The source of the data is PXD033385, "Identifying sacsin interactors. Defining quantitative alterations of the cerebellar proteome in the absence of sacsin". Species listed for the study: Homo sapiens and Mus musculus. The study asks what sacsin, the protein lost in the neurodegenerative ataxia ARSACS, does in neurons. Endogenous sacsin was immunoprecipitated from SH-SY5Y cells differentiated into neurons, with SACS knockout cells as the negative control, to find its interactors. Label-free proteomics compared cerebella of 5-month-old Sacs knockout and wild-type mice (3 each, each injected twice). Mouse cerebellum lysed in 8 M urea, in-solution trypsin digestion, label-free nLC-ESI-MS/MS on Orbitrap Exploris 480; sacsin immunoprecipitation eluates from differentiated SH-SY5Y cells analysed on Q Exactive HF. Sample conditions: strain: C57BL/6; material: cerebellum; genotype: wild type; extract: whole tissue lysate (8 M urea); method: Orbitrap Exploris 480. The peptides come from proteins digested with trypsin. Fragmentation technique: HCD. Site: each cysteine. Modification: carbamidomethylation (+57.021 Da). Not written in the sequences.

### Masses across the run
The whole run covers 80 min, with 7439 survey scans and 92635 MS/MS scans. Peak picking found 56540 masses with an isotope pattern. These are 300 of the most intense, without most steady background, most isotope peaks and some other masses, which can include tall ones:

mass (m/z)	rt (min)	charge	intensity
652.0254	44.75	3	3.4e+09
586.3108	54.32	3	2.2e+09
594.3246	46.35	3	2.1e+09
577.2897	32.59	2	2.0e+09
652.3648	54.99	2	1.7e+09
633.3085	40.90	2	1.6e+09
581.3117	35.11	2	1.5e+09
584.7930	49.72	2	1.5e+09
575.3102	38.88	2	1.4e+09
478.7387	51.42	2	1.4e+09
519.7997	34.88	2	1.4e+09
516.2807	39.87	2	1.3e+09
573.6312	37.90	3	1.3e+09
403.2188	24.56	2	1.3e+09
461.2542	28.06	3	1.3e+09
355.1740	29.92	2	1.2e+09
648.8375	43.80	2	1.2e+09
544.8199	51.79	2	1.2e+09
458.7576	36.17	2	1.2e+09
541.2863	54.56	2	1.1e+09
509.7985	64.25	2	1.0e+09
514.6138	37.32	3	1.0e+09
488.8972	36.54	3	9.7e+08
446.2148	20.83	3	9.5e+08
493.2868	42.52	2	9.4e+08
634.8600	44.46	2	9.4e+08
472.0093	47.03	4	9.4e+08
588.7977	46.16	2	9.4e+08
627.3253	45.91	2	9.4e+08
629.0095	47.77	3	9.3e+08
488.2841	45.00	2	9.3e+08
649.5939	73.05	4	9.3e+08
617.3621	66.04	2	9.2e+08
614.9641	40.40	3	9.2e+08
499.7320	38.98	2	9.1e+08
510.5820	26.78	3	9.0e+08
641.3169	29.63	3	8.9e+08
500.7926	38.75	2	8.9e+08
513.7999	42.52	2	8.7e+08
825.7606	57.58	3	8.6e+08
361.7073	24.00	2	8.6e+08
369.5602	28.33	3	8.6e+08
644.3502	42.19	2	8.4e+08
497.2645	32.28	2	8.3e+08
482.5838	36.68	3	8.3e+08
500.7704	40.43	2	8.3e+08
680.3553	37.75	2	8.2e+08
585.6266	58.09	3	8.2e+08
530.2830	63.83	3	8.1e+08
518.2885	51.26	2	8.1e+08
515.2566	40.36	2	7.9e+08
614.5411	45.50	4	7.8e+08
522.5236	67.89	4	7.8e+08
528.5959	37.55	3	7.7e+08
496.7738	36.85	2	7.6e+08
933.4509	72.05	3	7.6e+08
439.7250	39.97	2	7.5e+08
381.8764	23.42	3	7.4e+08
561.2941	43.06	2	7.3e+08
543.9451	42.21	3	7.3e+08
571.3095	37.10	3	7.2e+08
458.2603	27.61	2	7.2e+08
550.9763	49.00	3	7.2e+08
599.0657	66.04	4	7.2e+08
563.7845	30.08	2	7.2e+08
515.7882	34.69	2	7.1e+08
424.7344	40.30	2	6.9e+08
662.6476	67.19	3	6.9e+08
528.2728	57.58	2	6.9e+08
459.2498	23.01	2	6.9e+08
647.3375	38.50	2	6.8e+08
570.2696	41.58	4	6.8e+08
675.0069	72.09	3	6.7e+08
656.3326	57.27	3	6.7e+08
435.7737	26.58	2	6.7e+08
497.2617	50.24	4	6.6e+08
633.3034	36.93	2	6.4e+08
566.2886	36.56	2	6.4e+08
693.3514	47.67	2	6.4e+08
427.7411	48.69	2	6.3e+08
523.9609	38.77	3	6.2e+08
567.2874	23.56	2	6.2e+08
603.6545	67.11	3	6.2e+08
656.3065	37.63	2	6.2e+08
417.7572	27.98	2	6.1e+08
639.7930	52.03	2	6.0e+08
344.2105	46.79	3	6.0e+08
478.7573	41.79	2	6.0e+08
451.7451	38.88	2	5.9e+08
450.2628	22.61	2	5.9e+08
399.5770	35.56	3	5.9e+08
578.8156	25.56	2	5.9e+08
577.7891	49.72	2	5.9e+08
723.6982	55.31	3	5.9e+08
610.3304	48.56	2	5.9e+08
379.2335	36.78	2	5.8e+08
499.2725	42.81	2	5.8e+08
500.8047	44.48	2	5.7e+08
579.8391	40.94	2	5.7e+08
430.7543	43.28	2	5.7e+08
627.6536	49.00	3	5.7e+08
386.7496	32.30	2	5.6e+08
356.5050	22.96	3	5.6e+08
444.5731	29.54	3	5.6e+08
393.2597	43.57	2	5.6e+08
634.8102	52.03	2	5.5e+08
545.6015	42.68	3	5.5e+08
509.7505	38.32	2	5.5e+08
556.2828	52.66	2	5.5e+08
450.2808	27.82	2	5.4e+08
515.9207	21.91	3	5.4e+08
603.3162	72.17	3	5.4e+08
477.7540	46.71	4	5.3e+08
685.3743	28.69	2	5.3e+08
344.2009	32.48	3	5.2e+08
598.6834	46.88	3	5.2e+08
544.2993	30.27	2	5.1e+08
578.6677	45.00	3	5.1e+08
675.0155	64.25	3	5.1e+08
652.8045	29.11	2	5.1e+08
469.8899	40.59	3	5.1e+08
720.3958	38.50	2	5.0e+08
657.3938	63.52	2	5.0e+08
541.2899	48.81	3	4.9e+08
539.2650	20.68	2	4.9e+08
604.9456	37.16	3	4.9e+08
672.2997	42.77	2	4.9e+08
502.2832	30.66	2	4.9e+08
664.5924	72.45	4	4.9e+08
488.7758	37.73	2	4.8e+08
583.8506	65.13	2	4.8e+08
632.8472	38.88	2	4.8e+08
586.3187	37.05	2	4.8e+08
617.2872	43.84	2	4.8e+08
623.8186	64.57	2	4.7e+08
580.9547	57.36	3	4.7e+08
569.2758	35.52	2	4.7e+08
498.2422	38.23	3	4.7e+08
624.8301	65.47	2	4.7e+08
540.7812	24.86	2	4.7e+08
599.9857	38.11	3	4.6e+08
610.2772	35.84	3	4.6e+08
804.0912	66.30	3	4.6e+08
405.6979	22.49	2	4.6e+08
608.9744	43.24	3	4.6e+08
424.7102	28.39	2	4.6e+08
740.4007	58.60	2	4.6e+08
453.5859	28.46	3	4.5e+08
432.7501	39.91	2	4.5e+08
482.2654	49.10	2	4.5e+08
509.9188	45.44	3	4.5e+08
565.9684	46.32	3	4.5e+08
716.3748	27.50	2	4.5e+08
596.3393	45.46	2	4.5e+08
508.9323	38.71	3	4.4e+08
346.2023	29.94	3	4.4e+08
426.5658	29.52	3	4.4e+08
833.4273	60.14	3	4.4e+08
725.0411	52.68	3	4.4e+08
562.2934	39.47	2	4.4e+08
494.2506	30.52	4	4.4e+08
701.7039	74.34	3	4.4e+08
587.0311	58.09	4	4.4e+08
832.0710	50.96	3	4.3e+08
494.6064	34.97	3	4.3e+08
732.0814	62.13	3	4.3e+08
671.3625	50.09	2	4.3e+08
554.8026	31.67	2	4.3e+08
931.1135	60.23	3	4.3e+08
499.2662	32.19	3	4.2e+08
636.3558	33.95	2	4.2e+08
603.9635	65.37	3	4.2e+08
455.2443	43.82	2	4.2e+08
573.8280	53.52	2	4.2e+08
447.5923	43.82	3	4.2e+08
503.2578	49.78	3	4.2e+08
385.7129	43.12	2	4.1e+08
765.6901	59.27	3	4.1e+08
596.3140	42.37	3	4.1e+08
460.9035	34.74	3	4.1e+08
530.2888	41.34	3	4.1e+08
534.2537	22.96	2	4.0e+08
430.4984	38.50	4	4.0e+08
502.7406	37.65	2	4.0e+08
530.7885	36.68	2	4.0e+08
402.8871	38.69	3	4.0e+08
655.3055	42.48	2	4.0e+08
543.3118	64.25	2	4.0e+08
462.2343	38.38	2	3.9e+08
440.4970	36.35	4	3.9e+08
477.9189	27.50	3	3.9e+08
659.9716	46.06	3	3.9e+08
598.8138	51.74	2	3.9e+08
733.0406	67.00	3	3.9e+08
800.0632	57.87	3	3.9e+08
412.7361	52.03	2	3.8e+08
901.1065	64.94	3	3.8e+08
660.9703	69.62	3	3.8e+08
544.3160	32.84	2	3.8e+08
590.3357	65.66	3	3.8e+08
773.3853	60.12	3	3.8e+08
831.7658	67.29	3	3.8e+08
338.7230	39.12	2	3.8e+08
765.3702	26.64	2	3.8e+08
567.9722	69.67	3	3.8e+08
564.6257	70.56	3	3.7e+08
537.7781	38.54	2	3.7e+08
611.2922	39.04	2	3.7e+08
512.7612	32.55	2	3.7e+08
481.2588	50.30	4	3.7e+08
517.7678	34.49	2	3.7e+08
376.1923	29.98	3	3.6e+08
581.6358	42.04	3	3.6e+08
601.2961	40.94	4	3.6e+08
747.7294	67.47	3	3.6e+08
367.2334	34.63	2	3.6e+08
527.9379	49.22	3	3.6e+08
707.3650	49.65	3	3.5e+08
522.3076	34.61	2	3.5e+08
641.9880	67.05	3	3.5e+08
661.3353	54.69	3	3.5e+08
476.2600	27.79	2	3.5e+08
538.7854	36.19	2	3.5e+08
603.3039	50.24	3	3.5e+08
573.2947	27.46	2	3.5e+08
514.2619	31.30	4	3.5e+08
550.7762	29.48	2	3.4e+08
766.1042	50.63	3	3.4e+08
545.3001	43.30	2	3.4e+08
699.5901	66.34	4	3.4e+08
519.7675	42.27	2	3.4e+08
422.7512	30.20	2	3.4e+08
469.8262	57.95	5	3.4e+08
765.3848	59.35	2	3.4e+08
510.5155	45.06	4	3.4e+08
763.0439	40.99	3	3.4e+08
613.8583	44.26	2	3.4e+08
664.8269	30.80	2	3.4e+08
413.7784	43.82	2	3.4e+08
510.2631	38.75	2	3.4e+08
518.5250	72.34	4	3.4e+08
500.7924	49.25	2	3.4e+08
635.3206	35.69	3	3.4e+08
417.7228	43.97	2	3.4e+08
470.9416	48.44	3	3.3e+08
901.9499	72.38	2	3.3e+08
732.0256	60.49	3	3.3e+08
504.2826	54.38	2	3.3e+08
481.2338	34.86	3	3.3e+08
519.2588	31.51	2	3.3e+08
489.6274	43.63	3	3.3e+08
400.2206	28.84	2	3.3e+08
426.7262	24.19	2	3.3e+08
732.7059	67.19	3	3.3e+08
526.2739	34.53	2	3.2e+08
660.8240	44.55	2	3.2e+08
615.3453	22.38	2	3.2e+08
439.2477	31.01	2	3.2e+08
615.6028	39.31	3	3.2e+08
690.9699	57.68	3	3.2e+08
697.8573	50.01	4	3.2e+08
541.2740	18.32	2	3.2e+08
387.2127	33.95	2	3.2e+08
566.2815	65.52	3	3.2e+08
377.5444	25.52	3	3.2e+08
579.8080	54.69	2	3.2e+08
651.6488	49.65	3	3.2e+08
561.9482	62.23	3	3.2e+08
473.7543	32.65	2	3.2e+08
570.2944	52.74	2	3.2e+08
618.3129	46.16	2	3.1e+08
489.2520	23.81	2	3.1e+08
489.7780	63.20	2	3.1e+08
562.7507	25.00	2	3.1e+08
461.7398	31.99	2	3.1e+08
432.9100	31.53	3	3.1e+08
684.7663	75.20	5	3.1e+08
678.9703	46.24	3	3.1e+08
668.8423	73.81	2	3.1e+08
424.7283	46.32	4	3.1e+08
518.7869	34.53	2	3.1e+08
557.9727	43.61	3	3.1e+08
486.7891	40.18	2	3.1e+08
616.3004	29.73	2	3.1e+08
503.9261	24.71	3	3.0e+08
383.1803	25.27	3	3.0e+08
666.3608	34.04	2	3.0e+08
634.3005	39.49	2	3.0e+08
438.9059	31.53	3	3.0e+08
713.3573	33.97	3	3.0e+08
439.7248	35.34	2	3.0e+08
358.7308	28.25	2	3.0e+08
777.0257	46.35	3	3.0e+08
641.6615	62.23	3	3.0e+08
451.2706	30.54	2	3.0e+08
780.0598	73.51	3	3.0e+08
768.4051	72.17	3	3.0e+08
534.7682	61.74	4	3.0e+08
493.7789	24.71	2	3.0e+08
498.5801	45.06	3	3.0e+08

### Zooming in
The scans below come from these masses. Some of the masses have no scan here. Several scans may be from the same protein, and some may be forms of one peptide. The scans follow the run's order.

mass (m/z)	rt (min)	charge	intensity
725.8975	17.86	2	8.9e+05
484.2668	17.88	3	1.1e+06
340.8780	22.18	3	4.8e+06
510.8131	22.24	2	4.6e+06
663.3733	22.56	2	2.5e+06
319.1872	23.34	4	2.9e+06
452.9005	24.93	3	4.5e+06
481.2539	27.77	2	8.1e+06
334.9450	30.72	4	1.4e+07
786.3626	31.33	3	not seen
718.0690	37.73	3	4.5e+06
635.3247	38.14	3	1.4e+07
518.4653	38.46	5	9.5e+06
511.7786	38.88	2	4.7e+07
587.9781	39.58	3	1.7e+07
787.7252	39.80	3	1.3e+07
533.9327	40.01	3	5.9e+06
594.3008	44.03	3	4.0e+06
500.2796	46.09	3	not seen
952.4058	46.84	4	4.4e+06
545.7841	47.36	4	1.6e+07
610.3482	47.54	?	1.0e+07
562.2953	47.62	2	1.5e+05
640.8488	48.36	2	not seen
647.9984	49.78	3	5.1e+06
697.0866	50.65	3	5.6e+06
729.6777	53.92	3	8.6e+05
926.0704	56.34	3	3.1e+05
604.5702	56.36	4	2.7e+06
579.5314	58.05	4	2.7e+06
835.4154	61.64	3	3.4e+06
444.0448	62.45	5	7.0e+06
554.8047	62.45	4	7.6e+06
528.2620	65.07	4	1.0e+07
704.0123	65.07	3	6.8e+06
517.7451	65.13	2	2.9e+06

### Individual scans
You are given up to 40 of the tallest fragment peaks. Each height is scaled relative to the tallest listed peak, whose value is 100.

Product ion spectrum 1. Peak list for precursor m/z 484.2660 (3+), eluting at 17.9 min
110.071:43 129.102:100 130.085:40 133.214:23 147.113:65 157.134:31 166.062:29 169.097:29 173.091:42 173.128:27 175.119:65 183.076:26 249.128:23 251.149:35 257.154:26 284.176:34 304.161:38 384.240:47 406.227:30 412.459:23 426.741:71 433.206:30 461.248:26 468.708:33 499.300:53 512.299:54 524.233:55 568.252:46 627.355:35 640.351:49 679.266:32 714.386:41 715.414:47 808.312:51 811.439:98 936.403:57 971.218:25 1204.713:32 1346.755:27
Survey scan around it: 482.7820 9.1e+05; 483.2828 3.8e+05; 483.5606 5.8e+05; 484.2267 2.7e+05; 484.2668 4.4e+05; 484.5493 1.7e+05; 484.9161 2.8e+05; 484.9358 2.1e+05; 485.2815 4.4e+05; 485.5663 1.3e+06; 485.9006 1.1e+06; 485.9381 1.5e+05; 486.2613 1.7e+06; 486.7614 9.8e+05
Possible sequences: {"RLNQQPSQGLGPR": 0.99}
Source protein: Guanine nucleotide-binding protein-like 1 (Gnl1, P36916)
Peak identities: 811.44 y8; 175.12 y1; 512.30 b4; 499.30 y5; 640.35 b5; 384.24 b3; 714.39 y7; 627.36 y6; 406.23 y8 2+; 461.25 y9-H2O 2+

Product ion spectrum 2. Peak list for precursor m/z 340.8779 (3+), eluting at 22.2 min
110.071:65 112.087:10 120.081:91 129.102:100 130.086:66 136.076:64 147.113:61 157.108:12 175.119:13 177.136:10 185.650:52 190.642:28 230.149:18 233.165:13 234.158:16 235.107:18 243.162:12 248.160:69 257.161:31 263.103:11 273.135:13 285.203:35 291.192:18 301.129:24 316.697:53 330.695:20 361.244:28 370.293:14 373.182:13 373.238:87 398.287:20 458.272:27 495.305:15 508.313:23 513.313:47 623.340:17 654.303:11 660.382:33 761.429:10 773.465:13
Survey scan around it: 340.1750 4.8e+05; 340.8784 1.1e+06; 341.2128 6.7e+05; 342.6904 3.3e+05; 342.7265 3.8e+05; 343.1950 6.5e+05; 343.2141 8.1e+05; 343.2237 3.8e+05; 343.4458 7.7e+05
Possible sequences: {"RKIDFLTK": 0.99}
Source protein: Prefoldin subunit 5 (Pfdn5, Q9WU28)
Peak identities: 129.10 y1-H2O; 120.08 F immonium; 248.16 y2; 130.09 y1-NH3; 147.11 y1; 513.31 b4; 285.20 b2; 660.38 b5; 257.16 b4 2+; 361.24 y3; 190.64 b3-H2O 2+; 508.31 y4; 330.70 b5 2+; 398.29 b3; 235.11 int DF-CO; 230.15 y2-H2O; 623.34 y5; 495.31 b4-H2O; 370.29 a3; 773.47 b6; 263.10 int DF; 112.09 R-NH3 immonium

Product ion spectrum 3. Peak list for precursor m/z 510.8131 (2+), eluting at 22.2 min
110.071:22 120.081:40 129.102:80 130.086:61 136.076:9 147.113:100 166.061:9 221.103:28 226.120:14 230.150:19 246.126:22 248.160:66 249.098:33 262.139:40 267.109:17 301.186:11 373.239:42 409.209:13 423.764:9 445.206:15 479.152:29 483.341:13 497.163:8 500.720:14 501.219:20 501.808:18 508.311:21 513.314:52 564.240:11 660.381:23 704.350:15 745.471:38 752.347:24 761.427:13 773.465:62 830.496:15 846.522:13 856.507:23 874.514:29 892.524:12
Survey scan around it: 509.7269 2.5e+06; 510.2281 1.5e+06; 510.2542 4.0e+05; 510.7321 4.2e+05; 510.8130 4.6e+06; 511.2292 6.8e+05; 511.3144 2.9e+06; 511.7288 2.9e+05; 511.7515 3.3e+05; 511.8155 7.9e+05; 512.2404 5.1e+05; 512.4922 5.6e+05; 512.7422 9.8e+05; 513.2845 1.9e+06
Same neutral mass as scan 2, at another charge and at about the same time. Recurring here: scan 2's b4, b5, b6, y1, y2 and y4.
Possible sequences: {"RKIDFLTK": 0.99}
Source protein: Prefoldin subunit 5 (Pfdn5, Q9WU28)
Peak identities: 147.11 y1; 129.10 y1-H2O; 248.16 y2; 773.47 b6; 130.09 y1-NH3; 513.31 b4; 120.08 F immonium; 745.47 a6; 874.51 b7; 660.38 b5; 856.51 b7-H2O; 508.31 y4; 230.15 y2-H2O; 501.81 prec-H2O 2+; 846.52 a7

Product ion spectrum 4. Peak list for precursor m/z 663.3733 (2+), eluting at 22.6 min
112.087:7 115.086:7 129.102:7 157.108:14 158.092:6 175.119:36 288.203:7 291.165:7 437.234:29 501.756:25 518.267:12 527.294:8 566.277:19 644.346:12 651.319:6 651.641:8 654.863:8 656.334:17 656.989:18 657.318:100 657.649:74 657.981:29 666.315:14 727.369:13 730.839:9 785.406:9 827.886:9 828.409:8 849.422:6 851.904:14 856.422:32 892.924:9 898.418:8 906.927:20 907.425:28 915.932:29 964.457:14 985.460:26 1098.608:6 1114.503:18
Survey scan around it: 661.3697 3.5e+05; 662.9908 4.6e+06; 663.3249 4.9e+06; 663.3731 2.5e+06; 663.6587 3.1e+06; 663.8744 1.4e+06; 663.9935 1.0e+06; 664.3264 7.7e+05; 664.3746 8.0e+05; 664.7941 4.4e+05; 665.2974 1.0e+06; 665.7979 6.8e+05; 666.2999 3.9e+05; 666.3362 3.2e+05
Possible sequences: {"ARNANNGNLLLR": 0.90}
Source protein: Lupus La protein homolog (Ssb, P32067)
Peak identities: 175.12 y1; 157.11 y1-H2O; 654.86 prec-NH3 2+; 288.20 y2; 112.09 R-NH3 immonium; 1098.61 y10; 158.09 y1-NH3
Further peaks fit a co-eluting peptide: RQLEEAEEEAQRANASR, 3+, precursor 662.99. Ions: 518.27 y5; 527.29 b4; 656.33 b5; 727.37 b6; 856.42 b7; 985.46 b8; 1114.50 b9

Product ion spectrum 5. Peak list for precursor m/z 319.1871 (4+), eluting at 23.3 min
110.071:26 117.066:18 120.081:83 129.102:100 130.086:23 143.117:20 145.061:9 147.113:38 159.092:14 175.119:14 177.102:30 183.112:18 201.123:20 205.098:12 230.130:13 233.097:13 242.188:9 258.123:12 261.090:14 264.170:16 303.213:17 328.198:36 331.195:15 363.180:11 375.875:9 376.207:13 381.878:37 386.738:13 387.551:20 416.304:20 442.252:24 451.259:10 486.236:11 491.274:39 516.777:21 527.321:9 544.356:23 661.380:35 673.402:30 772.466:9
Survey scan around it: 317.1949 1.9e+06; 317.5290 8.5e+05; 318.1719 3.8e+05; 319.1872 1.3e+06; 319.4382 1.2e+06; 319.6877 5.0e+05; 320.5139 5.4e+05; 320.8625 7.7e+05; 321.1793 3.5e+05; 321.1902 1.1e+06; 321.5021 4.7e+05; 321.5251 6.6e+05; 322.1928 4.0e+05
Possible sequences: {"LKMEVEQLRK": 0.99}
Source protein: Guanine nucleotide-binding protein G(I)/G(S)/G(O) subunit gamma-11 (Gng11, P61953)
Peak identities: 129.10 y1-H2O; 147.11 y1; 328.20 y5-H2O 2+; 673.40 y5; 442.25 y7-H2O 2+; 130.09 y1-NH3; 544.36 y4; 516.78 y8 2+; 387.55 y9 3+; 416.30 y3; 303.21 y2; 264.17 y4-NH3 2+; 386.74 y6 2+; 451.26 y7 2+; 772.47 y6; 242.19 b2; 527.32 y4-NH3

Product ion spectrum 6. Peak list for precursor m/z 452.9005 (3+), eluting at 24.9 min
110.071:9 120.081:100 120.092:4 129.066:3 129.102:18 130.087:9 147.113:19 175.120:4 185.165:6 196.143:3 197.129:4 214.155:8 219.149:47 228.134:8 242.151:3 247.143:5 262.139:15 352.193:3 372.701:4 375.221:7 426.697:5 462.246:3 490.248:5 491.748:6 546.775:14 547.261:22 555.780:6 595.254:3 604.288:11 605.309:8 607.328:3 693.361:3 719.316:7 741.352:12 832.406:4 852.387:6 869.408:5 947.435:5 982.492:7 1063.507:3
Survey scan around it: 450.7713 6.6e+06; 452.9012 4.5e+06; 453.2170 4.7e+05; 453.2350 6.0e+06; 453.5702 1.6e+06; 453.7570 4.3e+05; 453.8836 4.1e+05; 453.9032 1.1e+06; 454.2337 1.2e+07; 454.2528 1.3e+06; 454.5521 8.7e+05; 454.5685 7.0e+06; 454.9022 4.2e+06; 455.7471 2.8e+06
Possible sequences: {"FVQLQHNDIDK": 0.99}
Source protein: Cytoplasmic polyadenylation element-binding protein 3 (Cpeb3, Q7TN99)
Peak identities: 120.08 F immonium; 219.15 a2; 547.26 y9-NH3 2+; 147.11 y1; 129.10 y1-H2O; 262.14 y2; 546.78 y9-H2O 2+; 741.35 y6; 604.29 y5; 130.09 y1-NH3; 110.07 H immonium; 228.13 int VQ; 214.16 int QL-CO; 605.31 y10 2+; 375.22 y3; 491.75 b8 2+; 852.39 y7-NH3; 555.78 y9 2+; 247.14 b2; 490.25 y4; 426.70 y7-NH3 2+; 869.41 y7; 242.15 int QL

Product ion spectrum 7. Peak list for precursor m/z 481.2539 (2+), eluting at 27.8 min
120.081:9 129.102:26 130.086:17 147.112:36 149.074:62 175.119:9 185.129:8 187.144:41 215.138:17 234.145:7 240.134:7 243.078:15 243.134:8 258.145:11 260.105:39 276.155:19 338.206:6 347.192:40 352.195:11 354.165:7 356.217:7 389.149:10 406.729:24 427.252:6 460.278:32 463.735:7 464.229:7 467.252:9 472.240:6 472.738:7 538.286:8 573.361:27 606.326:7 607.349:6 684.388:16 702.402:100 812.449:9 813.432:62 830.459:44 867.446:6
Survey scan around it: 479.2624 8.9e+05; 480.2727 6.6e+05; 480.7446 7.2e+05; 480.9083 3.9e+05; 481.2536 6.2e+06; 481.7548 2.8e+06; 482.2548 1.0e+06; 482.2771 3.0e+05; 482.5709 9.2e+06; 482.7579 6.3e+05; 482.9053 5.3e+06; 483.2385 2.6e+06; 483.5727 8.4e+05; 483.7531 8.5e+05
Possible sequences: {"MQELLAEK": 0.99}
Source protein: Pleckstrin homology domain-containing family D member 1 (Plekhd1, B2RPU2)
Peak identities: 702.40 y6; 813.43 y7-NH3; 830.46 y7; 347.19 y3; 260.11 b2; 147.11 y1; 460.28 y4; 573.36 y5; 129.10 y1-H2O; 406.73 y7-H2O 2+; 276.16 y2; 130.09 y1-NH3; 215.14 int EL-CO; 684.39 y6-H2O; 243.08 b2-NH3; 258.15 y2-H2O; 389.15 b3; 812.45 y7-H2O; 185.13 int LA; 243.13 int EL; 472.74 prec-NH3 2+; 356.22 int ELL; 338.21 int ELL-H2O; 427.25 int ELLA

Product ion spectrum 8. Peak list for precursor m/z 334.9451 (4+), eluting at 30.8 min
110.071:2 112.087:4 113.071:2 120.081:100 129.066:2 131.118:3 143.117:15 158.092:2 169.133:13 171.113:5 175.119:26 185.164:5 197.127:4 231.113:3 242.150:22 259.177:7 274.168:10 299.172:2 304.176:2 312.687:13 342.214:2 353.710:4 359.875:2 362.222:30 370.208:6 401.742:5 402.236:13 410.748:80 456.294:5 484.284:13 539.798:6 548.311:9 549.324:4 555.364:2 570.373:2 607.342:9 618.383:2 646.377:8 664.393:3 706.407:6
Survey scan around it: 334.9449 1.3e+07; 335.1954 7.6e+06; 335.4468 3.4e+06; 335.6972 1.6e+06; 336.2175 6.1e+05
Possible sequences: {"AGLQFPVGRVHR": 0.99}
Source protein: Histone H2A type 1-B (H2ac4, C0HKE1) (or a close relative)
Peak identities: 120.08 F immonium; 410.75 y7 2+; 362.22 y6 2+; 175.12 y1; 242.15 b3; 143.12 int GL-CO; 484.28 y8 2+; 402.24 y7-NH3 2+; 312.69 y5 2+; 169.13 int PV-CO; 274.17 y7 3+; 548.31 y9 2+; 607.34 y5-NH3; 646.38 int PVGRVH; 370.21 b4; 539.80 y9-NH3 2+; 706.41 y6-NH3; 171.11 int GL; 197.13 int PV; 112.09 R-NH3 immonium; 353.71 y6-NH3 2+; 299.17 int GLQ; 110.07 H immonium; 129.07 b2; 304.18 y5-NH3 2+; 158.09 y1-NH3; 342.21 a4

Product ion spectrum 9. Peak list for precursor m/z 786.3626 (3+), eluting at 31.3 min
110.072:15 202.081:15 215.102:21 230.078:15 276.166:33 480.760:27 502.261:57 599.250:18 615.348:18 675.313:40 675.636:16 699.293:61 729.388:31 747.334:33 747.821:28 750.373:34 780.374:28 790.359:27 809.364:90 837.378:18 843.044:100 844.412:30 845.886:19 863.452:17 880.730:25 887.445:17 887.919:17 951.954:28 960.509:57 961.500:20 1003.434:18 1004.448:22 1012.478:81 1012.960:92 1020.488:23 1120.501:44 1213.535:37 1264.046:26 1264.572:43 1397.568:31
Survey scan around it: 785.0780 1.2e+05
Possible sequences: {"MADHEGARAEEAEPITFPSGGGK": 0.90}
Source protein: Striatin-3 (Strn3, Q9ERG2)
Peak identities: 699.29 b13 2+; 502.26 y6; 960.51 y10; 750.37 y8; 1397.57 b13; 780.37 prec-H2O 3+; 747.82 b14 2+; 951.95 y19 2+; 480.76 y10 2+; 1020.49 y20 2+; 845.89 b16-H2O 2+; 599.25 b11 2+; 887.45 y18 2+; 863.45 y9; 202.08 int SGG; 110.07 H immonium

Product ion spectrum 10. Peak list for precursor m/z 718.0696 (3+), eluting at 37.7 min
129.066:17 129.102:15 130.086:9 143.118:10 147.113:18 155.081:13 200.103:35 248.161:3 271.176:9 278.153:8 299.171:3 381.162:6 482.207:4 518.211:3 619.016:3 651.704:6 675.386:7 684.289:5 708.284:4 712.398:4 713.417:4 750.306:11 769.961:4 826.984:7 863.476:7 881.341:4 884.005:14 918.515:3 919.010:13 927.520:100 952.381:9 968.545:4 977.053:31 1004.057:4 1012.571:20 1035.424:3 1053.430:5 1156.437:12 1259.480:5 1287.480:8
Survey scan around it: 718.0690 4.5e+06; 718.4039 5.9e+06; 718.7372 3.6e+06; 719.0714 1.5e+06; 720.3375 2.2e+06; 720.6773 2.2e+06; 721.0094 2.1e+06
Possible sequences: {"GAAVSNNIVVRPSRSPLWTK": 0.90}
Source protein: Neuronal cell adhesion molecule (Nrcam, Q810U4)
Peak identities: 927.52 y16 2+; 200.10 b3; 977.05 y17 2+; 1012.57 y18 2+; 147.11 y1; 129.07 b2; 129.10 y1-H2O; 884.01 y15 2+; 919.01 y16-NH3 2+; 130.09 y1-NH3; 271.18 a4; 675.39 y18 3+; 826.98 y14 2+; 651.70 y17 3+; 712.40 prec-NH3 3+; 769.96 y13 2+; 1004.06 y18-NH3 2+; 968.55 y17-NH3 2+; 713.42 y12 2+; 299.17 b4; 918.52 y16-H2O 2+; 248.16 y2

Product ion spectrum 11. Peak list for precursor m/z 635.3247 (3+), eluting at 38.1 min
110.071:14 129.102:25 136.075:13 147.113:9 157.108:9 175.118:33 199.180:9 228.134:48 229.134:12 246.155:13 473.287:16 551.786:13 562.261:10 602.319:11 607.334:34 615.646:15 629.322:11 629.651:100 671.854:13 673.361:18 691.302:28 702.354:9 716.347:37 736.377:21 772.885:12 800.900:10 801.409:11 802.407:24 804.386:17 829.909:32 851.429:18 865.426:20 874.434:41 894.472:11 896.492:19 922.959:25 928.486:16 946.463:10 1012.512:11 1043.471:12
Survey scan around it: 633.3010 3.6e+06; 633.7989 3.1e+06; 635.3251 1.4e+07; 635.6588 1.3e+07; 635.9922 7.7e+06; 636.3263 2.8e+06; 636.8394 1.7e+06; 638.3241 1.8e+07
Possible sequences: {"RFEEELAAREAELNAR": 0.99}
Source protein: Nucleobindin-1 (Nucb1, Q02819)
Peak identities: 629.65 prec-NH3 3+; 228.13 int LN; 874.43 y15 2+; 716.35 b12 2+; 607.33 y11 2+; 175.12 y1; 829.91 b14 2+; 691.30 b5; 802.41 y7; 736.38 y13 2+; 865.43 b15 2+; 673.36 y6; 804.39 b6; 473.29 y4; 246.16 y2; 551.79 b9 2+; 671.85 y12 2+; 772.89 b13 2+; 602.32 y5; 801.41 y14 2+ iso1; 1012.51 y9-NH3; 629.32 prec-H2O 3+; 946.46 b8; 800.90 y14 2+; 562.26 b4; 157.11 y1-H2O

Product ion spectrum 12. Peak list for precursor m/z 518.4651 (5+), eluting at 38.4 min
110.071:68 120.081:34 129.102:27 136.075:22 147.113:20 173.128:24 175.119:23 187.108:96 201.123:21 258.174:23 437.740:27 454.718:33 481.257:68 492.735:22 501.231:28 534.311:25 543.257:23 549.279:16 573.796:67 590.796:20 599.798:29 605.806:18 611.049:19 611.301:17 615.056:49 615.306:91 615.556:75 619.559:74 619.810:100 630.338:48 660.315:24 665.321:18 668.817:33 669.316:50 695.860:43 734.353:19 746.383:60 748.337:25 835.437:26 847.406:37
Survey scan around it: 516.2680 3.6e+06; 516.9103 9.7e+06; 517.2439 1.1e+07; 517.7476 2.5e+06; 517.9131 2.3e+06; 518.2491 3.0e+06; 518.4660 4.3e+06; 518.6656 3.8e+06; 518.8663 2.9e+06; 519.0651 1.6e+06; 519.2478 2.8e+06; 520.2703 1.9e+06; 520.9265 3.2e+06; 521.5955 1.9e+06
Possible sequences: {"LGQYRNEVHTMLGQSTEEIRAR": 0.90}
Source protein: Apolipoprotein E (Apoe, P08226)
Peak identities: 481.26 y8 2+; 110.07 H immonium; 573.80 y10 2+; 746.38 y13 2+; 630.34 y11 2+; 695.86 y12 2+; 599.80 b10 2+; 437.74 y7 2+; 175.12 y1; 258.17 y4 2+; 136.08 Y immonium; 590.80 b10-H2O 2+; 665.32 b11 2+; 549.28 b9 2+

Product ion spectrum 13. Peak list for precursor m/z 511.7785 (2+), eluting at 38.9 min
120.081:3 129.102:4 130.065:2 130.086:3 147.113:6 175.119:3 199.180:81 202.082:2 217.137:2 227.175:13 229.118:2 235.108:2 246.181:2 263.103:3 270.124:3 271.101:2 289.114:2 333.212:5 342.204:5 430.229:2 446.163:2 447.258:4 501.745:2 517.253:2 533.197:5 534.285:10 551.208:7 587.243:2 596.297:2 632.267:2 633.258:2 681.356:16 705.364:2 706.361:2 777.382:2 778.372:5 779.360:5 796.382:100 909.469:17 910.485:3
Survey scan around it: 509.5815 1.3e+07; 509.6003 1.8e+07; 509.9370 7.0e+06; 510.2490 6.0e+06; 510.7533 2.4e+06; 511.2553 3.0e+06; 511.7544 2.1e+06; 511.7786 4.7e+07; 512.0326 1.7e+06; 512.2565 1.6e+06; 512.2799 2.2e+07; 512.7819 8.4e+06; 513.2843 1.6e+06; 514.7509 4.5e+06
Possible sequences: {"LIDFSNSVK": 0.99}
Source protein: Plastin-3 (Pls3, B1AX58)
Peak identities: 796.38 y7; 199.18 a2; 909.47 y8; 681.36 y6; 227.18 b2; 534.29 y5; 147.11 y1; 778.37 y7-H2O; 333.21 y3; 779.36 y7-NH3; 342.20 b3; 447.26 y4; 129.10 y1-H2O; 120.08 F immonium; 263.10 int DF; 130.09 y1-NH3; 246.18 y2; 229.12 int ID; 235.11 int FS; 289.11 int SNS; 271.10 int SNS-H2O; 202.08 int SN; 777.38 b7; 517.25 y5-NH3; 430.23 y4-NH3

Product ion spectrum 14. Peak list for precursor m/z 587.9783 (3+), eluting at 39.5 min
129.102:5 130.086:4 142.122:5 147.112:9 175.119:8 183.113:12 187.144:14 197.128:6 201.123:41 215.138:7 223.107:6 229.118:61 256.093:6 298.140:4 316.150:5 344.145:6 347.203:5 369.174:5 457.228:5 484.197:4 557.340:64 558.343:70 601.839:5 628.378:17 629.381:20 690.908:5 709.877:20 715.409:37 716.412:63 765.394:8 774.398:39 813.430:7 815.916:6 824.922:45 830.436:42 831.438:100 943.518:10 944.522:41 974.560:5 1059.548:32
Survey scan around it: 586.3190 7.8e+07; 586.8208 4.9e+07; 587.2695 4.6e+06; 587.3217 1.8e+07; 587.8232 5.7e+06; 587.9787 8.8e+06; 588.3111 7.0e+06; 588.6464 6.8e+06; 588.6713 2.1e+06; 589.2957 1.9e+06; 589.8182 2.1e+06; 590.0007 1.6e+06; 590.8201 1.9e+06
Possible sequences: {"ITESEEVVSREVSGIK": 0.90}
Source protein: Prelamin-A/C (Lmna, P48678)
Peak identities: 824.92 y15 2+; 774.40 y14 2+; 709.88 y13 2+; 187.14 a2; 147.11 y1; 765.39 y14-H2O 2+; 215.14 b2; 197.13 b2-H2O; 815.92 y15-H2O 2+; 601.84 y11 2+; 129.10 y1-H2O; 974.56 y9; 130.09 y1-NH3

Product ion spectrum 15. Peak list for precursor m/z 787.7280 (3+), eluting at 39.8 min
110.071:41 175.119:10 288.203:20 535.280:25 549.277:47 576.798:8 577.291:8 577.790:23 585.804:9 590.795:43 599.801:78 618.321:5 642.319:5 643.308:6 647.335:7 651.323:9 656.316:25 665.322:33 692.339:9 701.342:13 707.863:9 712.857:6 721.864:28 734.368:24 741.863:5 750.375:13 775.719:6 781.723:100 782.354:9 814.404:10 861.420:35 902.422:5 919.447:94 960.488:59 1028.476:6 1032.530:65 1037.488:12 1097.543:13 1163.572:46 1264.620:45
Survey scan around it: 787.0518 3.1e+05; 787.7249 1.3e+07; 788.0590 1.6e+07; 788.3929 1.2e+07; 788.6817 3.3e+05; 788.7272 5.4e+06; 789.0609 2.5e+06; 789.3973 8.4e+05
Relative to scan 12, the neutral mass is about 227.13 Da lighter. The peaks in common include scan 12's b9 2+, b10 2+, b11 2+ and y1.
Possible sequences: {"LGQYRNEVHTMLGQSTEEIR": 0.99}
Source protein: Apolipoprotein E (Apoe, P08226)
Peak identities: 781.72 prec-H2O 3+; 919.45 y8; 599.80 b10 2+; 1032.53 y9; 960.49 b8; 549.28 b9 2+; 1163.57 y10; 1264.62 y11; 590.80 b10-H2O 2+; 110.07 H immonium; 861.42 b7; 665.32 b11 2+; 721.86 b12 2+; 656.32 b11-H2O 2+; 734.37 y6; 288.20 y2; 1097.54 b9; 750.38 b13 2+; 701.34 y12 2+; 1037.49 b18 2+; 814.40 b14 2+; 175.12 y1; 692.34 y12-H2O 2+; 647.34 y5; 1028.48 b18-H2O 2+; 712.86 b12-H2O 2+; 741.86 b13-NH3 2+; 902.42 y8-NH3

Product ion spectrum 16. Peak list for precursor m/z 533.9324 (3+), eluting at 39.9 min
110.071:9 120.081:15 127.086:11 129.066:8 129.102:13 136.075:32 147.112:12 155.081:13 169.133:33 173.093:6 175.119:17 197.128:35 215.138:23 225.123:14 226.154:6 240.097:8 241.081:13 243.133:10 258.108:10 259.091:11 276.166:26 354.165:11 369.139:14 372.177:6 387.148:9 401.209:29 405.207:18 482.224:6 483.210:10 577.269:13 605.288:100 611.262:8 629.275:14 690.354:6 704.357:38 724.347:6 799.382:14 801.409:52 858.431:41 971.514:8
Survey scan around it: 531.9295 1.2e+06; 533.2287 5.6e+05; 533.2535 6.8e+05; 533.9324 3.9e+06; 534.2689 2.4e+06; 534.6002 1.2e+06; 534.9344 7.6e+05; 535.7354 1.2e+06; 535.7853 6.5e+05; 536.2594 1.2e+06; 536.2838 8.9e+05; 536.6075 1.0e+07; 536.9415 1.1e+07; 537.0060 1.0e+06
Possible sequences: {"ELEEQLGPVAEETR": 0.99}
Source protein: Apolipoprotein E (Apoe, P08226)
Peak identities: 605.29 y5; 801.41 y7; 858.43 y8; 704.36 y6; 197.13 int PV; 169.13 int PV-CO; 401.21 y7 2+; 276.17 y2; 215.14 a2; 405.21 y3; 175.12 y1; 369.14 int EEQ-H2O; 225.12 b2-H2O; 799.38 b7; 629.28 b5; 155.08 int GP; 241.08 int EE-H2O; 259.09 int EE; 127.09 int GP-CO; 354.17 b3-H2O; 243.13 b2; 483.21 b4-H2O; 258.11 int EQ; 387.15 int EEQ; 611.26 b5-H2O; 240.10 int EQ-H2O; 971.51 y9; 372.18 b3; 724.35 b6-H2O

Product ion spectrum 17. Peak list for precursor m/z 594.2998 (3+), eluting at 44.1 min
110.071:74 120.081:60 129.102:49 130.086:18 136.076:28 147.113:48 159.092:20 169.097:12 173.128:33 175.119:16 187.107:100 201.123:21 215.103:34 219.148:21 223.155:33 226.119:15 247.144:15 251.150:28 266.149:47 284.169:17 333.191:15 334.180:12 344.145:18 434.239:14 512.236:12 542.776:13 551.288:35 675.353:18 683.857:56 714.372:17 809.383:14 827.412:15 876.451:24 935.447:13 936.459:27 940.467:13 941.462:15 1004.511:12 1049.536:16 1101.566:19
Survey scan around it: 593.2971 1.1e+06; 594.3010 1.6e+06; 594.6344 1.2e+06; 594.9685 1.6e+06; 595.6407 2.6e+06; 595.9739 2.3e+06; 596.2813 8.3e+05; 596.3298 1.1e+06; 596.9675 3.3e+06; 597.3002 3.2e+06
Possible sequences: {"DVEAPPAPQNSQLTWK": 0.99}
Source protein: Striatin-3 (Strn3, Q9ERG2)
Peak identities: 187.11 a2; 683.86 y12 2+; 129.10 y1-H2O; 147.11 y1; 266.15 int APP; 551.29 y9 2+; 215.10 b2; 876.45 y7; 159.09 W immonium; 1101.57 y9; 130.09 y1-NH3; 344.15 b3; 675.35 y12-NH3 2+; 226.12 int PQ; 333.19 y2; 434.24 y3; 542.78 y9-NH3 2+; 169.10 int AP; 1004.51 y8; 512.24 b5

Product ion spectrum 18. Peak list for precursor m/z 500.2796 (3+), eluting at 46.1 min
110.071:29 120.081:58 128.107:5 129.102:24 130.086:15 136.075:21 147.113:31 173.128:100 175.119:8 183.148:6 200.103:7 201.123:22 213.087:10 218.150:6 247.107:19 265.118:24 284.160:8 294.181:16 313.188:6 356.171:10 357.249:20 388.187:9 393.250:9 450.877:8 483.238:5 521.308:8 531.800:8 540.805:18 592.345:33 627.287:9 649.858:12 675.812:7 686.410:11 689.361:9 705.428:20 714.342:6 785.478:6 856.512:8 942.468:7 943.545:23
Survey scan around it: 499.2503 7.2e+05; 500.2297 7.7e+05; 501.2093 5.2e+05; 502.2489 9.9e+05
Possible sequences: {"SIAFHSAVSLEPIK": 0.99}
Source protein: Serine-threonine kinase receptor-associated protein (Strap, Q9Z1Z2)
Peak identities: 173.13 a2; 120.08 F immonium; 147.11 y1; 110.07 H immonium; 129.10 y1-H2O; 943.55 y9; 201.12 b2; 357.25 y3; 540.81 y10 2+; 130.09 y1-NH3; 649.86 y12 2+; 686.41 y6; 356.17 int AFH; 856.51 y8; 531.80 y10-H2O 2+; 785.48 y7

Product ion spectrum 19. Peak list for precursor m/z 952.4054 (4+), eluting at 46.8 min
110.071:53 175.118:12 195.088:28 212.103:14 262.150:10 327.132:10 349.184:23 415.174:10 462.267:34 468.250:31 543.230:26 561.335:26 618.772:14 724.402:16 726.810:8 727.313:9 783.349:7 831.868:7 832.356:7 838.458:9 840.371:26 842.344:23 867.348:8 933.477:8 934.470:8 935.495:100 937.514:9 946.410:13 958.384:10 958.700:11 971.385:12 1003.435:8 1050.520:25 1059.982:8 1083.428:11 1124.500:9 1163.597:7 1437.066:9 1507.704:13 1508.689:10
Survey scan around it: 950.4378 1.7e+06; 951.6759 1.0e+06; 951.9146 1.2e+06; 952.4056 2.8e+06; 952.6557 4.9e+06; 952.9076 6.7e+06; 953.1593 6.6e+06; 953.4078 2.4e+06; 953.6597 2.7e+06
Possible sequences: {"FHCQCPPGRVGPTCADEKSPCQPNPCHGAAPCR as its M+1 isotope": 0.35}
Source protein: Agrin (AGRN, O00468, Homo sapiens), if the peptide is right
Peak identities: 110.07 H immonium; 618.77 y11 2+; 175.12 y1; 415.17 y3-NH3

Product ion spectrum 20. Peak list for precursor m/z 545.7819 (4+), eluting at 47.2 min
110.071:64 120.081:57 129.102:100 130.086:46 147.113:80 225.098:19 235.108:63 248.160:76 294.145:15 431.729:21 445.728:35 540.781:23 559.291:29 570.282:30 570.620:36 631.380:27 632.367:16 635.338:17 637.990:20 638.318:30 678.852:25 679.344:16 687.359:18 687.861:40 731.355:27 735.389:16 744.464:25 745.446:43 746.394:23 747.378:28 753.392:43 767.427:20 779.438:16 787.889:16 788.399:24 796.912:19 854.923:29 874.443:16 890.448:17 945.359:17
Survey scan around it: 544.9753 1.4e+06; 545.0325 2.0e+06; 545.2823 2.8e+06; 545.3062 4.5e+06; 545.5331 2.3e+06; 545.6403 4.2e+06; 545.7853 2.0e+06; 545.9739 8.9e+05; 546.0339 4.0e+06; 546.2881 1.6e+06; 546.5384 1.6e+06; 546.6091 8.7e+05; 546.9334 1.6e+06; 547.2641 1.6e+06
Possible sequences: {"LTMELTGDSMEVKPIMTRK": 0.60}
Source protein: Sin3 histone deacetylase corepressor complex component SDS3 (Suds3, Q8BR65), if the peptide is right
Peak identities: 129.10 y1-H2O; 147.11 y1; 130.09 y1-NH3; 745.45 y6; 788.40 y14-NH3 2+; 746.39 y13 2+; 796.91 y14 2+

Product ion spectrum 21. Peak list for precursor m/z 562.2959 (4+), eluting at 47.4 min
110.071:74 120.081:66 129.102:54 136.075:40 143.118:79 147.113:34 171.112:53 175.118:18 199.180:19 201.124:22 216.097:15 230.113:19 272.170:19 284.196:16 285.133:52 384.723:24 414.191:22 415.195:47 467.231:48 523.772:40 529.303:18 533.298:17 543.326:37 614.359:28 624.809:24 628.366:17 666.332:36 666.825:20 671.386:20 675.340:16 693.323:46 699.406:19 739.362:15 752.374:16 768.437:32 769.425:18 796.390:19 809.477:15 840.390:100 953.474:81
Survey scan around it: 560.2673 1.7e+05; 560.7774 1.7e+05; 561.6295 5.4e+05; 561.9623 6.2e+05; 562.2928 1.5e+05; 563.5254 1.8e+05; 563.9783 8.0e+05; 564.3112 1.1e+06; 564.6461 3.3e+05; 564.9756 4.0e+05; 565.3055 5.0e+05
Possible sequences: {"FRESIYHIMATQPGASALPR as its M+1 isotope": 0.99}
Source protein: Pleckstrin homology domain-containing family D member 1 (Plekhd1, B2RPU2)
Peak identities: 110.07 H immonium; 120.08 F immonium; 467.23 b7 2+; 523.77 b8 2+; 136.08 Y immonium; 543.33 y5; 666.33 b11-H2O 2+; 768.44 y8; 614.36 y6; 384.72 y8 2+; 624.81 b10 2+; 201.12 int SI; 671.39 y7; 666.83 b11-NH3 2+; 272.17 y2; 230.11 int TQ; 796.39 b6; 175.12 y1; 675.34 b11 2+; 216.10 int GAS; 739.36 b12 2+

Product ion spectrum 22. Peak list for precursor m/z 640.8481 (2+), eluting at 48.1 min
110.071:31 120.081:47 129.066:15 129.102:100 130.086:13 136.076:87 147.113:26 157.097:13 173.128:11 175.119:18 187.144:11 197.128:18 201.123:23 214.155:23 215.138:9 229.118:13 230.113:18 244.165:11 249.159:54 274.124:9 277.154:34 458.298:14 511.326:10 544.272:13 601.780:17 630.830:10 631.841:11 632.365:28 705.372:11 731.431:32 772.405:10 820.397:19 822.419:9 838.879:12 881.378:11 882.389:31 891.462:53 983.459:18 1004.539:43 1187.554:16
Possible sequences: {"LYLCVSSPTIK": 0.99}
Source protein: Cytoplasmic polyadenylation element-binding protein 3 (Cpeb3, Q7TN99) (or a close relative)
Peak identities: 129.10 y1-H2O; 136.08 Y immonium; 249.16 a2; 891.46 y8; 1004.54 y9; 277.15 b2; 731.43 y7; 632.37 y6; 147.11 y1; 197.13 int TI-H2O; 458.30 y4; 130.09 y1-NH3; 631.84 prec-H2O 2+; 187.14 int TI-CO; 274.12 int LC; 215.14 int TI
Further peaks fit a co-eluting peptide: QITQVYGFYDECLRK, 3+, precursor 640.65. Ions: 705.37 y5; 820.40 y6; 983.46 y7; 1187.55 y9

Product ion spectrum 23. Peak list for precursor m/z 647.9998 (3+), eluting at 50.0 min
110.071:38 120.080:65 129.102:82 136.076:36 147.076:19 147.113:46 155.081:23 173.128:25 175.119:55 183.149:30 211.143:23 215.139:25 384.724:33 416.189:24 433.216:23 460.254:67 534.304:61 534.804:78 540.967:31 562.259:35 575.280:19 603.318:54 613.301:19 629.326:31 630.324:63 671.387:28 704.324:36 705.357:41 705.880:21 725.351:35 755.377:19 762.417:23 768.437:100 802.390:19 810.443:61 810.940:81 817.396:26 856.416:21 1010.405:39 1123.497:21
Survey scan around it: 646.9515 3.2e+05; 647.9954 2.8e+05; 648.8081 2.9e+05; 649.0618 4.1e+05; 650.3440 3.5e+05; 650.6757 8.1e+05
Possible sequences: {"ESIYHIMATQPGASALPR": 0.60}
Source protein: Pleckstrin homology domain-containing family D member 1 (Plekhd1, B2RPU2), if the peptide is right
Peak identities: 768.44 y8; 534.80 y11 2+; 175.12 y1; 110.07 H immonium; 136.08 Y immonium; 384.72 y8 2+; 671.39 y7; 856.42 b7-H2O

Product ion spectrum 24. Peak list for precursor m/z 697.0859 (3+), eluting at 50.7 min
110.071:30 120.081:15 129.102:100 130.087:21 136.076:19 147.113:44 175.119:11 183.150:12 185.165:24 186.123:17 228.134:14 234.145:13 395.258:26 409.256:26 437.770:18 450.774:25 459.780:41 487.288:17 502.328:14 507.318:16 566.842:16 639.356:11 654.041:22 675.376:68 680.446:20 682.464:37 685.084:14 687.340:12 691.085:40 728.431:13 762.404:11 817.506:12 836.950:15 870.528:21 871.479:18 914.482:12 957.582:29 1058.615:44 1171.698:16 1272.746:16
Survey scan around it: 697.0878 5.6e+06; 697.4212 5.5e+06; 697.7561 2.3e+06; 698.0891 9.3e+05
Possible sequences: {"LSRLPLHTLTSSTPVVLVR": 0.90}
Source protein: Transmembrane protein 11, mitochondrial (Tmem11, Q8BK08)
Peak identities: 1058.62 y10; 459.78 b8 2+; 691.09 prec-H2O 3+; 682.46 y6; 110.07 H immonium; 957.58 y9; 409.26 b7 2+; 450.77 b8-H2O 2+; 870.53 y8; 680.45 b6; 566.84 b10 2+; 507.32 b9-H2O 2+; 1272.75 y12; 1171.70 y11; 817.51 b7; 175.12 y1

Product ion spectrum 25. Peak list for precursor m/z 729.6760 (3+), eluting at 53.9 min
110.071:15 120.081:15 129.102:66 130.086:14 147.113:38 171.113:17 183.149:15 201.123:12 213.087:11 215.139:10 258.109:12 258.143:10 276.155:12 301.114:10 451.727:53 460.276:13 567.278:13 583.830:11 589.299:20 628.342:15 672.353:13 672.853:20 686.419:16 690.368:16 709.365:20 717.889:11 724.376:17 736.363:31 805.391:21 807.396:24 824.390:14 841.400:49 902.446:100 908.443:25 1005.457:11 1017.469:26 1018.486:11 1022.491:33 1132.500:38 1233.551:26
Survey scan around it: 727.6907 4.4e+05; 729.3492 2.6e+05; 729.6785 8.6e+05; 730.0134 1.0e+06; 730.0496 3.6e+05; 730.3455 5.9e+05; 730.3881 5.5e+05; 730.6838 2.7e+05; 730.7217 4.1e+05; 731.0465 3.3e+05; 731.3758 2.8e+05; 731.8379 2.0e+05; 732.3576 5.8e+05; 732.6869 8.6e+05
Possible sequences: {"IGNEGLAADLTDDPDTEEALK": 0.90}
Source protein: Striatin-3 (Strn3, Q9ERG2)
Peak identities: 902.45 y8; 129.10 y1-H2O; 451.73 y8 2+; 841.40 b9; 147.11 y1; 1132.50 y10; 1017.47 y9; 1233.55 y11; 805.39 y7; 171.11 b2; 690.37 y6; 130.09 y1-NH3; 460.28 y4; 672.35 y6-H2O; 567.28 b6-NH3; 258.11 int AAD; 213.09 int DP; 301.11 int GNE; 215.14 int LT

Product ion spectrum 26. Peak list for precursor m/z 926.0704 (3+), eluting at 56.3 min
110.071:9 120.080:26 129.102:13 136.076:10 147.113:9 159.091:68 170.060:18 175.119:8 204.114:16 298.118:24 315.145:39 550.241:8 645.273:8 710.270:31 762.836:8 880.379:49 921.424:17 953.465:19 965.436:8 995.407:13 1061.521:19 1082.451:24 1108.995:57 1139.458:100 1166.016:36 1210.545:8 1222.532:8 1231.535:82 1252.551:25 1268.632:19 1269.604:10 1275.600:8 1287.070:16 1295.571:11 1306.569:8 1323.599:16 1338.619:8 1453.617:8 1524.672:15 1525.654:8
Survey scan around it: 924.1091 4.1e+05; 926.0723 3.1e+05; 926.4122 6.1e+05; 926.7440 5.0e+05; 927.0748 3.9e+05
Possible sequences: {"WQMNPYDRGSAFAIGSDGLCCQSR": 0.99}
Source protein: ATP-dependent RNA helicase DDX1 (Ddx1, Q91VR5)
Peak identities: 1139.46 y10; 1231.54 y22 2+; 159.09 W immonium; 1109.00 y20 2+; 880.38 y7; 315.15 b2; 1166.02 y21 2+; 710.27 y5; 120.08 F immonium; 1252.55 y11; 298.12 b2-NH3; 1082.45 y9; 921.42 y17 2+; 1287.07 y23-NH3 2+; 1524.67 b13; 995.41 y8; 1295.57 y23 2+; 136.08 Y immonium; 645.27 b11-NH3 2+; 175.12 y1; 1306.57 b11; 1222.53 y22-H2O 2+; 762.84 b13 2+; 550.24 y4; 1453.62 b12

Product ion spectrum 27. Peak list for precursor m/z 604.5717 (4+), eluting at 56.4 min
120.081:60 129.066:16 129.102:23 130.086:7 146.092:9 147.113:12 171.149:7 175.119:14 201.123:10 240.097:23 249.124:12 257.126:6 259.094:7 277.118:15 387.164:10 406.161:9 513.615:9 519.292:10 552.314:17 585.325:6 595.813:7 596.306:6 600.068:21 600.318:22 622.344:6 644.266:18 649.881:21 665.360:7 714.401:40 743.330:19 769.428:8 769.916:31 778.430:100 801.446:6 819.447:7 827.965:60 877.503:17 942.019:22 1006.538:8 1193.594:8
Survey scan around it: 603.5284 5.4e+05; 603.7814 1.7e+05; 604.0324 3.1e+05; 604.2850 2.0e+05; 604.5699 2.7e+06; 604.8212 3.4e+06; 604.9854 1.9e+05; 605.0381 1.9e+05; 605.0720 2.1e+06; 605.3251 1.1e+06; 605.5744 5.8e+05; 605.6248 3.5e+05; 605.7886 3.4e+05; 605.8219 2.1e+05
Possible sequences: {"QQFEEVVQELRVEQEQIKR": 0.99}
Source protein: Pleckstrin homology domain-containing family D member 1 (Plekhd1, B2RPU2)
Peak identities: 778.43 y12 2+; 120.08 F immonium; 827.97 y13 2+; 714.40 y11 2+; 769.92 y12-NH3 2+; 240.10 b2-NH3; 600.32 prec-NH3 4+; 942.02 y15 2+; 600.07 prec-H2O 4+; 649.88 y10 2+; 743.33 b6-H2O; 644.27 b5-H2O; 877.50 y14 2+; 552.31 y13 3+; 277.12 int FE; 175.12 y1; 249.12 int FE-CO; 519.29 y12 3+; 387.16 b3-NH3; 406.16 int FEE; 1006.54 y16 2+; 769.43 y12-H2O 2+; 259.09 int EE; 819.45 y13-NH3 2+; 585.33 y14 3+; 801.45 y6; 257.13 b2

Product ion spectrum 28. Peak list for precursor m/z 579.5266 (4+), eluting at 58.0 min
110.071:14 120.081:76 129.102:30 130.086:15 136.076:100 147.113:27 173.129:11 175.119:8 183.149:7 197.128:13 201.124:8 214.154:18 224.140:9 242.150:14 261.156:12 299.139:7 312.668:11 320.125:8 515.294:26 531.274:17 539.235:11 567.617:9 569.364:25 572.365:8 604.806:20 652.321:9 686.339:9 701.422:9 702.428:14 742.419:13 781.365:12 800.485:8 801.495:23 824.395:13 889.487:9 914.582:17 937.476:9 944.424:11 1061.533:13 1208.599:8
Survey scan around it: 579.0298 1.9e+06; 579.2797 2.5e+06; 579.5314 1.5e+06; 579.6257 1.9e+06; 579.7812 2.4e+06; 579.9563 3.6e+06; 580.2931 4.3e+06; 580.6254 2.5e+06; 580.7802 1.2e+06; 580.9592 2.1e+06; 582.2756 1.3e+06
Possible sequences: {"ICHQIEYYFGDFNLPRDK": 0.99}
Source protein: Lupus La protein homolog (Ssb, P32067)
Peak identities: 136.08 Y immonium; 120.08 F immonium; 129.10 y1-H2O; 147.11 y1; 515.29 y4; 604.81 y10 2+; 214.15 int QI-CO; 531.27 y9 2+; 130.09 y1-NH3; 110.07 H immonium; 242.15 int QI; 1061.53 y9; 742.42 y6; 781.37 b6; 539.24 b4; 944.42 b7; 652.32 b5; 686.34 y11 2+; 889.49 y7; 1208.60 y10; 320.13 int FGD

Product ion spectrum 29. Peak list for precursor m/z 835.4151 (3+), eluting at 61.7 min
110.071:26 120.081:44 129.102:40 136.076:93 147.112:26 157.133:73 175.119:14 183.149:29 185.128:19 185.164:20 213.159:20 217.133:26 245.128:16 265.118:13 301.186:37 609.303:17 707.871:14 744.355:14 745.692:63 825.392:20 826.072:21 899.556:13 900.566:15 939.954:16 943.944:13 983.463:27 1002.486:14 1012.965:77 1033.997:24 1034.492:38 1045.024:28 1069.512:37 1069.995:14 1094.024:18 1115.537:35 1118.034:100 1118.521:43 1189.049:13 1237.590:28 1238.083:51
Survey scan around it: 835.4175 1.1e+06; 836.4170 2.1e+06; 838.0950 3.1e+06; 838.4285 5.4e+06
Possible sequences: {"GVIPLGGCLVEAREEPSMPYAMK": 0.60}
Source protein: Pleckstrin homology domain-containing family D member 1 (Plekhd1, B2RPU2), if the peptide is right
Peak identities: 1118.03 y20 2+; 136.08 Y immonium; 1012.97 y18 2+; 745.69 y20 3+; 129.10 a2; 1069.51 y19 2+; 147.11 y1; 609.30 y5; 939.95 b18-NH3 2+

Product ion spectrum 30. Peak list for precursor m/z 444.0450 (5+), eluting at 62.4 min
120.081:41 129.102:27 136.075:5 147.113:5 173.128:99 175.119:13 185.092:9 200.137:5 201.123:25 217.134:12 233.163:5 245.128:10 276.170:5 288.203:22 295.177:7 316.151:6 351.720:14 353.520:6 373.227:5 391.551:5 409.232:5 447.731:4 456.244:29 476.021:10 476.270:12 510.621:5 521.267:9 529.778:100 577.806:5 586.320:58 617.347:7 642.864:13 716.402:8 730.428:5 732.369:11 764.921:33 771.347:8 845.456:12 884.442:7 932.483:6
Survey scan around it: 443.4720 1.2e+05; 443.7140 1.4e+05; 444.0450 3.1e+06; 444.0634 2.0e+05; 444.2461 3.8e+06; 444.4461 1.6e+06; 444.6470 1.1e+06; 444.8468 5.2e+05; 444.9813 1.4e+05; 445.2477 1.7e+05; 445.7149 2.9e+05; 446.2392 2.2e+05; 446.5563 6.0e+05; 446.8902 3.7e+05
Possible sequences: {"SLDPFKPFIIFSNRHEIR": 0.99}
Source protein: Prolow-density lipoprotein receptor-related protein 1 (Lrp1, Q91ZX7)
Peak identities: 529.78 y8 2+; 173.13 a2; 586.32 y9 2+; 120.08 F immonium; 764.92 y12 2+; 456.24 y7 2+; 201.12 b2; 288.20 y2; 175.12 y1; 642.86 y10 2+; 217.13 int PF-CO; 245.13 int PF; 521.27 y8-NH3 2+; 716.40 y11 2+; 617.35 int PFKPF; 932.48 b8; 316.15 b3; 353.52 y8 3+; 577.81 y9-NH3 2+; 730.43 int PFKPFI; 276.17 int FK; 447.73 y7-NH3 2+

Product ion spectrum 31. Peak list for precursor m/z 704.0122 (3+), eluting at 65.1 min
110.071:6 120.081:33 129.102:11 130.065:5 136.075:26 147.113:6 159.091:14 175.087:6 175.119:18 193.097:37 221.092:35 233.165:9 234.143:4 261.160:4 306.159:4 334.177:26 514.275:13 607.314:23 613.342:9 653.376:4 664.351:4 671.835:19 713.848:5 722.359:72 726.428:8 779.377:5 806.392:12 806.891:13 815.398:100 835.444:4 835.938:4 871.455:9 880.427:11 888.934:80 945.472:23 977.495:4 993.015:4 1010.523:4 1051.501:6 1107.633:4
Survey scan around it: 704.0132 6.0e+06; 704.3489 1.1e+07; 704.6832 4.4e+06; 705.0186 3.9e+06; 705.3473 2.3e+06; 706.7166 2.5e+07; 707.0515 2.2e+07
Possible sequences: {"GYLFWTEWGHYPRIER": 0.99}
Source protein: Prolow-density lipoprotein receptor-related protein 1 (Lrp1, Q91ZX7)
Peak identities: 815.40 y12 2+; 888.93 y13 2+; 722.36 y11 2+; 193.10 a2; 221.09 b2; 120.08 F immonium; 334.18 b3; 136.08 Y immonium; 607.31 y9 2+; 945.47 y14 2+; 671.84 y10 2+; 175.12 y1; 159.09 W immonium; 806.89 y12-NH3 2+; 514.28 y8 2+; 806.39 y12-H2O 2+; 880.43 y13-NH3 2+; 233.17 int LF-CO; 110.07 H immonium; 713.85 y11-NH3 2+; 653.38 y5-NH3; 261.16 int LF; 1010.52 y8-NH3

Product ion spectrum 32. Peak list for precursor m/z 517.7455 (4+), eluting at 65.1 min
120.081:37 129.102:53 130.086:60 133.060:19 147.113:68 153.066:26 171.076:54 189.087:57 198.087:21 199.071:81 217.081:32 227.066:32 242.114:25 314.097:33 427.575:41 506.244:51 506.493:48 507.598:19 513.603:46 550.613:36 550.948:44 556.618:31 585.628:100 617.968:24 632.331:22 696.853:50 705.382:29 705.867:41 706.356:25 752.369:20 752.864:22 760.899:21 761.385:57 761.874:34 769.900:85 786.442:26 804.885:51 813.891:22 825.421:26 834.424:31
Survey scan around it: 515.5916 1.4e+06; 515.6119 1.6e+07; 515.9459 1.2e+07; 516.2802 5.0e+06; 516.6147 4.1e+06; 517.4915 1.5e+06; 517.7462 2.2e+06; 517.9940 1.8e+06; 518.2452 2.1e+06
Possible sequences: no reliable match

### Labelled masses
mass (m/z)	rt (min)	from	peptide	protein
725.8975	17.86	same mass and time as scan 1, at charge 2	RLNQQPSQGLGPR	Gnl1
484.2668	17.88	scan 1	RLNQQPSQGLGPR	Gnl1
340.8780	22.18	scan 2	RKIDFLTK	Pfdn5
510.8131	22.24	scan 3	RKIDFLTK	Pfdn5
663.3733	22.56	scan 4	ARNANNGNLLLR	Ssb
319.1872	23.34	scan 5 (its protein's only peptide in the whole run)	LKMEVEQLRK	Gng11 (rests on one peptide)
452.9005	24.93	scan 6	FVQLQHNDIDK	Cpeb3
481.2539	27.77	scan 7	MQELLAEK	Plekhd1
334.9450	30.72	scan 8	AGLQFPVGRVHR	H2ac4 (or a close relative)
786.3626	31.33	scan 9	MADHEGARAEEAEPITFPSGGGK	Strn3
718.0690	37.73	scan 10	GAAVSNNIVVRPSRSPLWTK	Nrcam
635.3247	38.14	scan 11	RFEEELAAREAELNAR	Nucb1
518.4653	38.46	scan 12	LGQYRNEVHTMLGQSTEEIRAR	Apoe
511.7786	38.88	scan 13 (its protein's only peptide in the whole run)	LIDFSNSVK	Pls3 (rests on one peptide)
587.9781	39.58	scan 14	ITESEEVVSREVSGIK	Lmna
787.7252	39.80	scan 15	LGQYRNEVHTMLGQSTEEIR	Apoe
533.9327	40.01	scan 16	ELEEQLGPVAEETR	Apoe
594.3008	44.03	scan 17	DVEAPPAPQNSQLTWK	Strn3
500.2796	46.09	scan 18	SIAFHSAVSLEPIK	Strap
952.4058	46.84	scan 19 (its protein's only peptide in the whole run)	FHCQCPPGRVGPTCADEKSPCQPNPCHGAAPCR as its M+1 isotope (only a guess)	AGRN, if the peptide is right (rests on one peptide)
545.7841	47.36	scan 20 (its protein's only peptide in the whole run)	LTMELTGDSMEVKPIMTRK (uncertain)	Suds3, if the peptide is right (rests on one peptide)
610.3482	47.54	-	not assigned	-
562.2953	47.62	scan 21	FRESIYHIMATQPGASALPR as its M+1 isotope	Plekhd1
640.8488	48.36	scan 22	LYLCVSSPTIK	Cpeb3 (or a close relative)
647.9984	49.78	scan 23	ESIYHIMATQPGASALPR (uncertain)	Plekhd1, if the peptide is right
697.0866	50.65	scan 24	LSRLPLHTLTSSTPVVLVR	Tmem11
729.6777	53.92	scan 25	IGNEGLAADLTDDPDTEEALK	Strn3
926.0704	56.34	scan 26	WQMNPYDRGSAFAIGSDGLCCQSR	Ddx1
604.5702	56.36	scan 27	QQFEEVVQELRVEQEQIKR	Plekhd1
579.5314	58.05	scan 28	ICHQIEYYFGDFNLPRDK	Ssb
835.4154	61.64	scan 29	GVIPLGGCLVEAREEPSMPYAMK (uncertain)	Plekhd1, if the peptide is right
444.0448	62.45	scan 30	SLDPFKPFIIFSNRHEIR	Lrp1
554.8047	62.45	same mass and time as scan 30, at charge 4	SLDPFKPFIIFSNRHEIR	Lrp1
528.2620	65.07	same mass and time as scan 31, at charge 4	GYLFWTEWGHYPRIER	Lrp1
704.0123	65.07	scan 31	GYLFWTEWGHYPRIER	Lrp1
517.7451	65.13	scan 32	not assigned	-

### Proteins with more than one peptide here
- Scans 4 and 28: 2 peptides of Lupus La protein homolog (Ssb, P32067). These scans cover residues 17-34 and 285-296 of its 415 residues.
- Scans 6 and 22: 2 peptides of Cytoplasmic polyadenylation element-binding protein 3 (Cpeb3, Q7TN99). These scans cover residues 529-539 and 630-640 of its 716 residues. 1 of the peptides could also come from a close relative.
- Scans 7, 21 and 27: 3 peptides of Pleckstrin homology domain-containing family D member 1 (Plekhd1, B2RPU2). These scans cover residues 199-217, 295-302 and 483-502 of its 505 residues. Scans 23 and 29 may belong here too.
- Scans 9, 17 and 25: 3 peptides of Striatin-3 (Strn3, Q9ERG2). These scans cover residues 158-173, 282-302 and 402-424 of its 796 residues.
- Scans 12, 15 and 16: 3 peptides of Apolipoprotein E (Apoe, P08226). These scans cover residues 87-100 and 125-146 of its 311 residues.
- Scans 30 and 31: 2 peptides of Prolow-density lipoprotein receptor-related protein 1 (Lrp1, Q91ZX7). These scans cover residues 1264-1281 and 2021-2036 of its 4545 residues.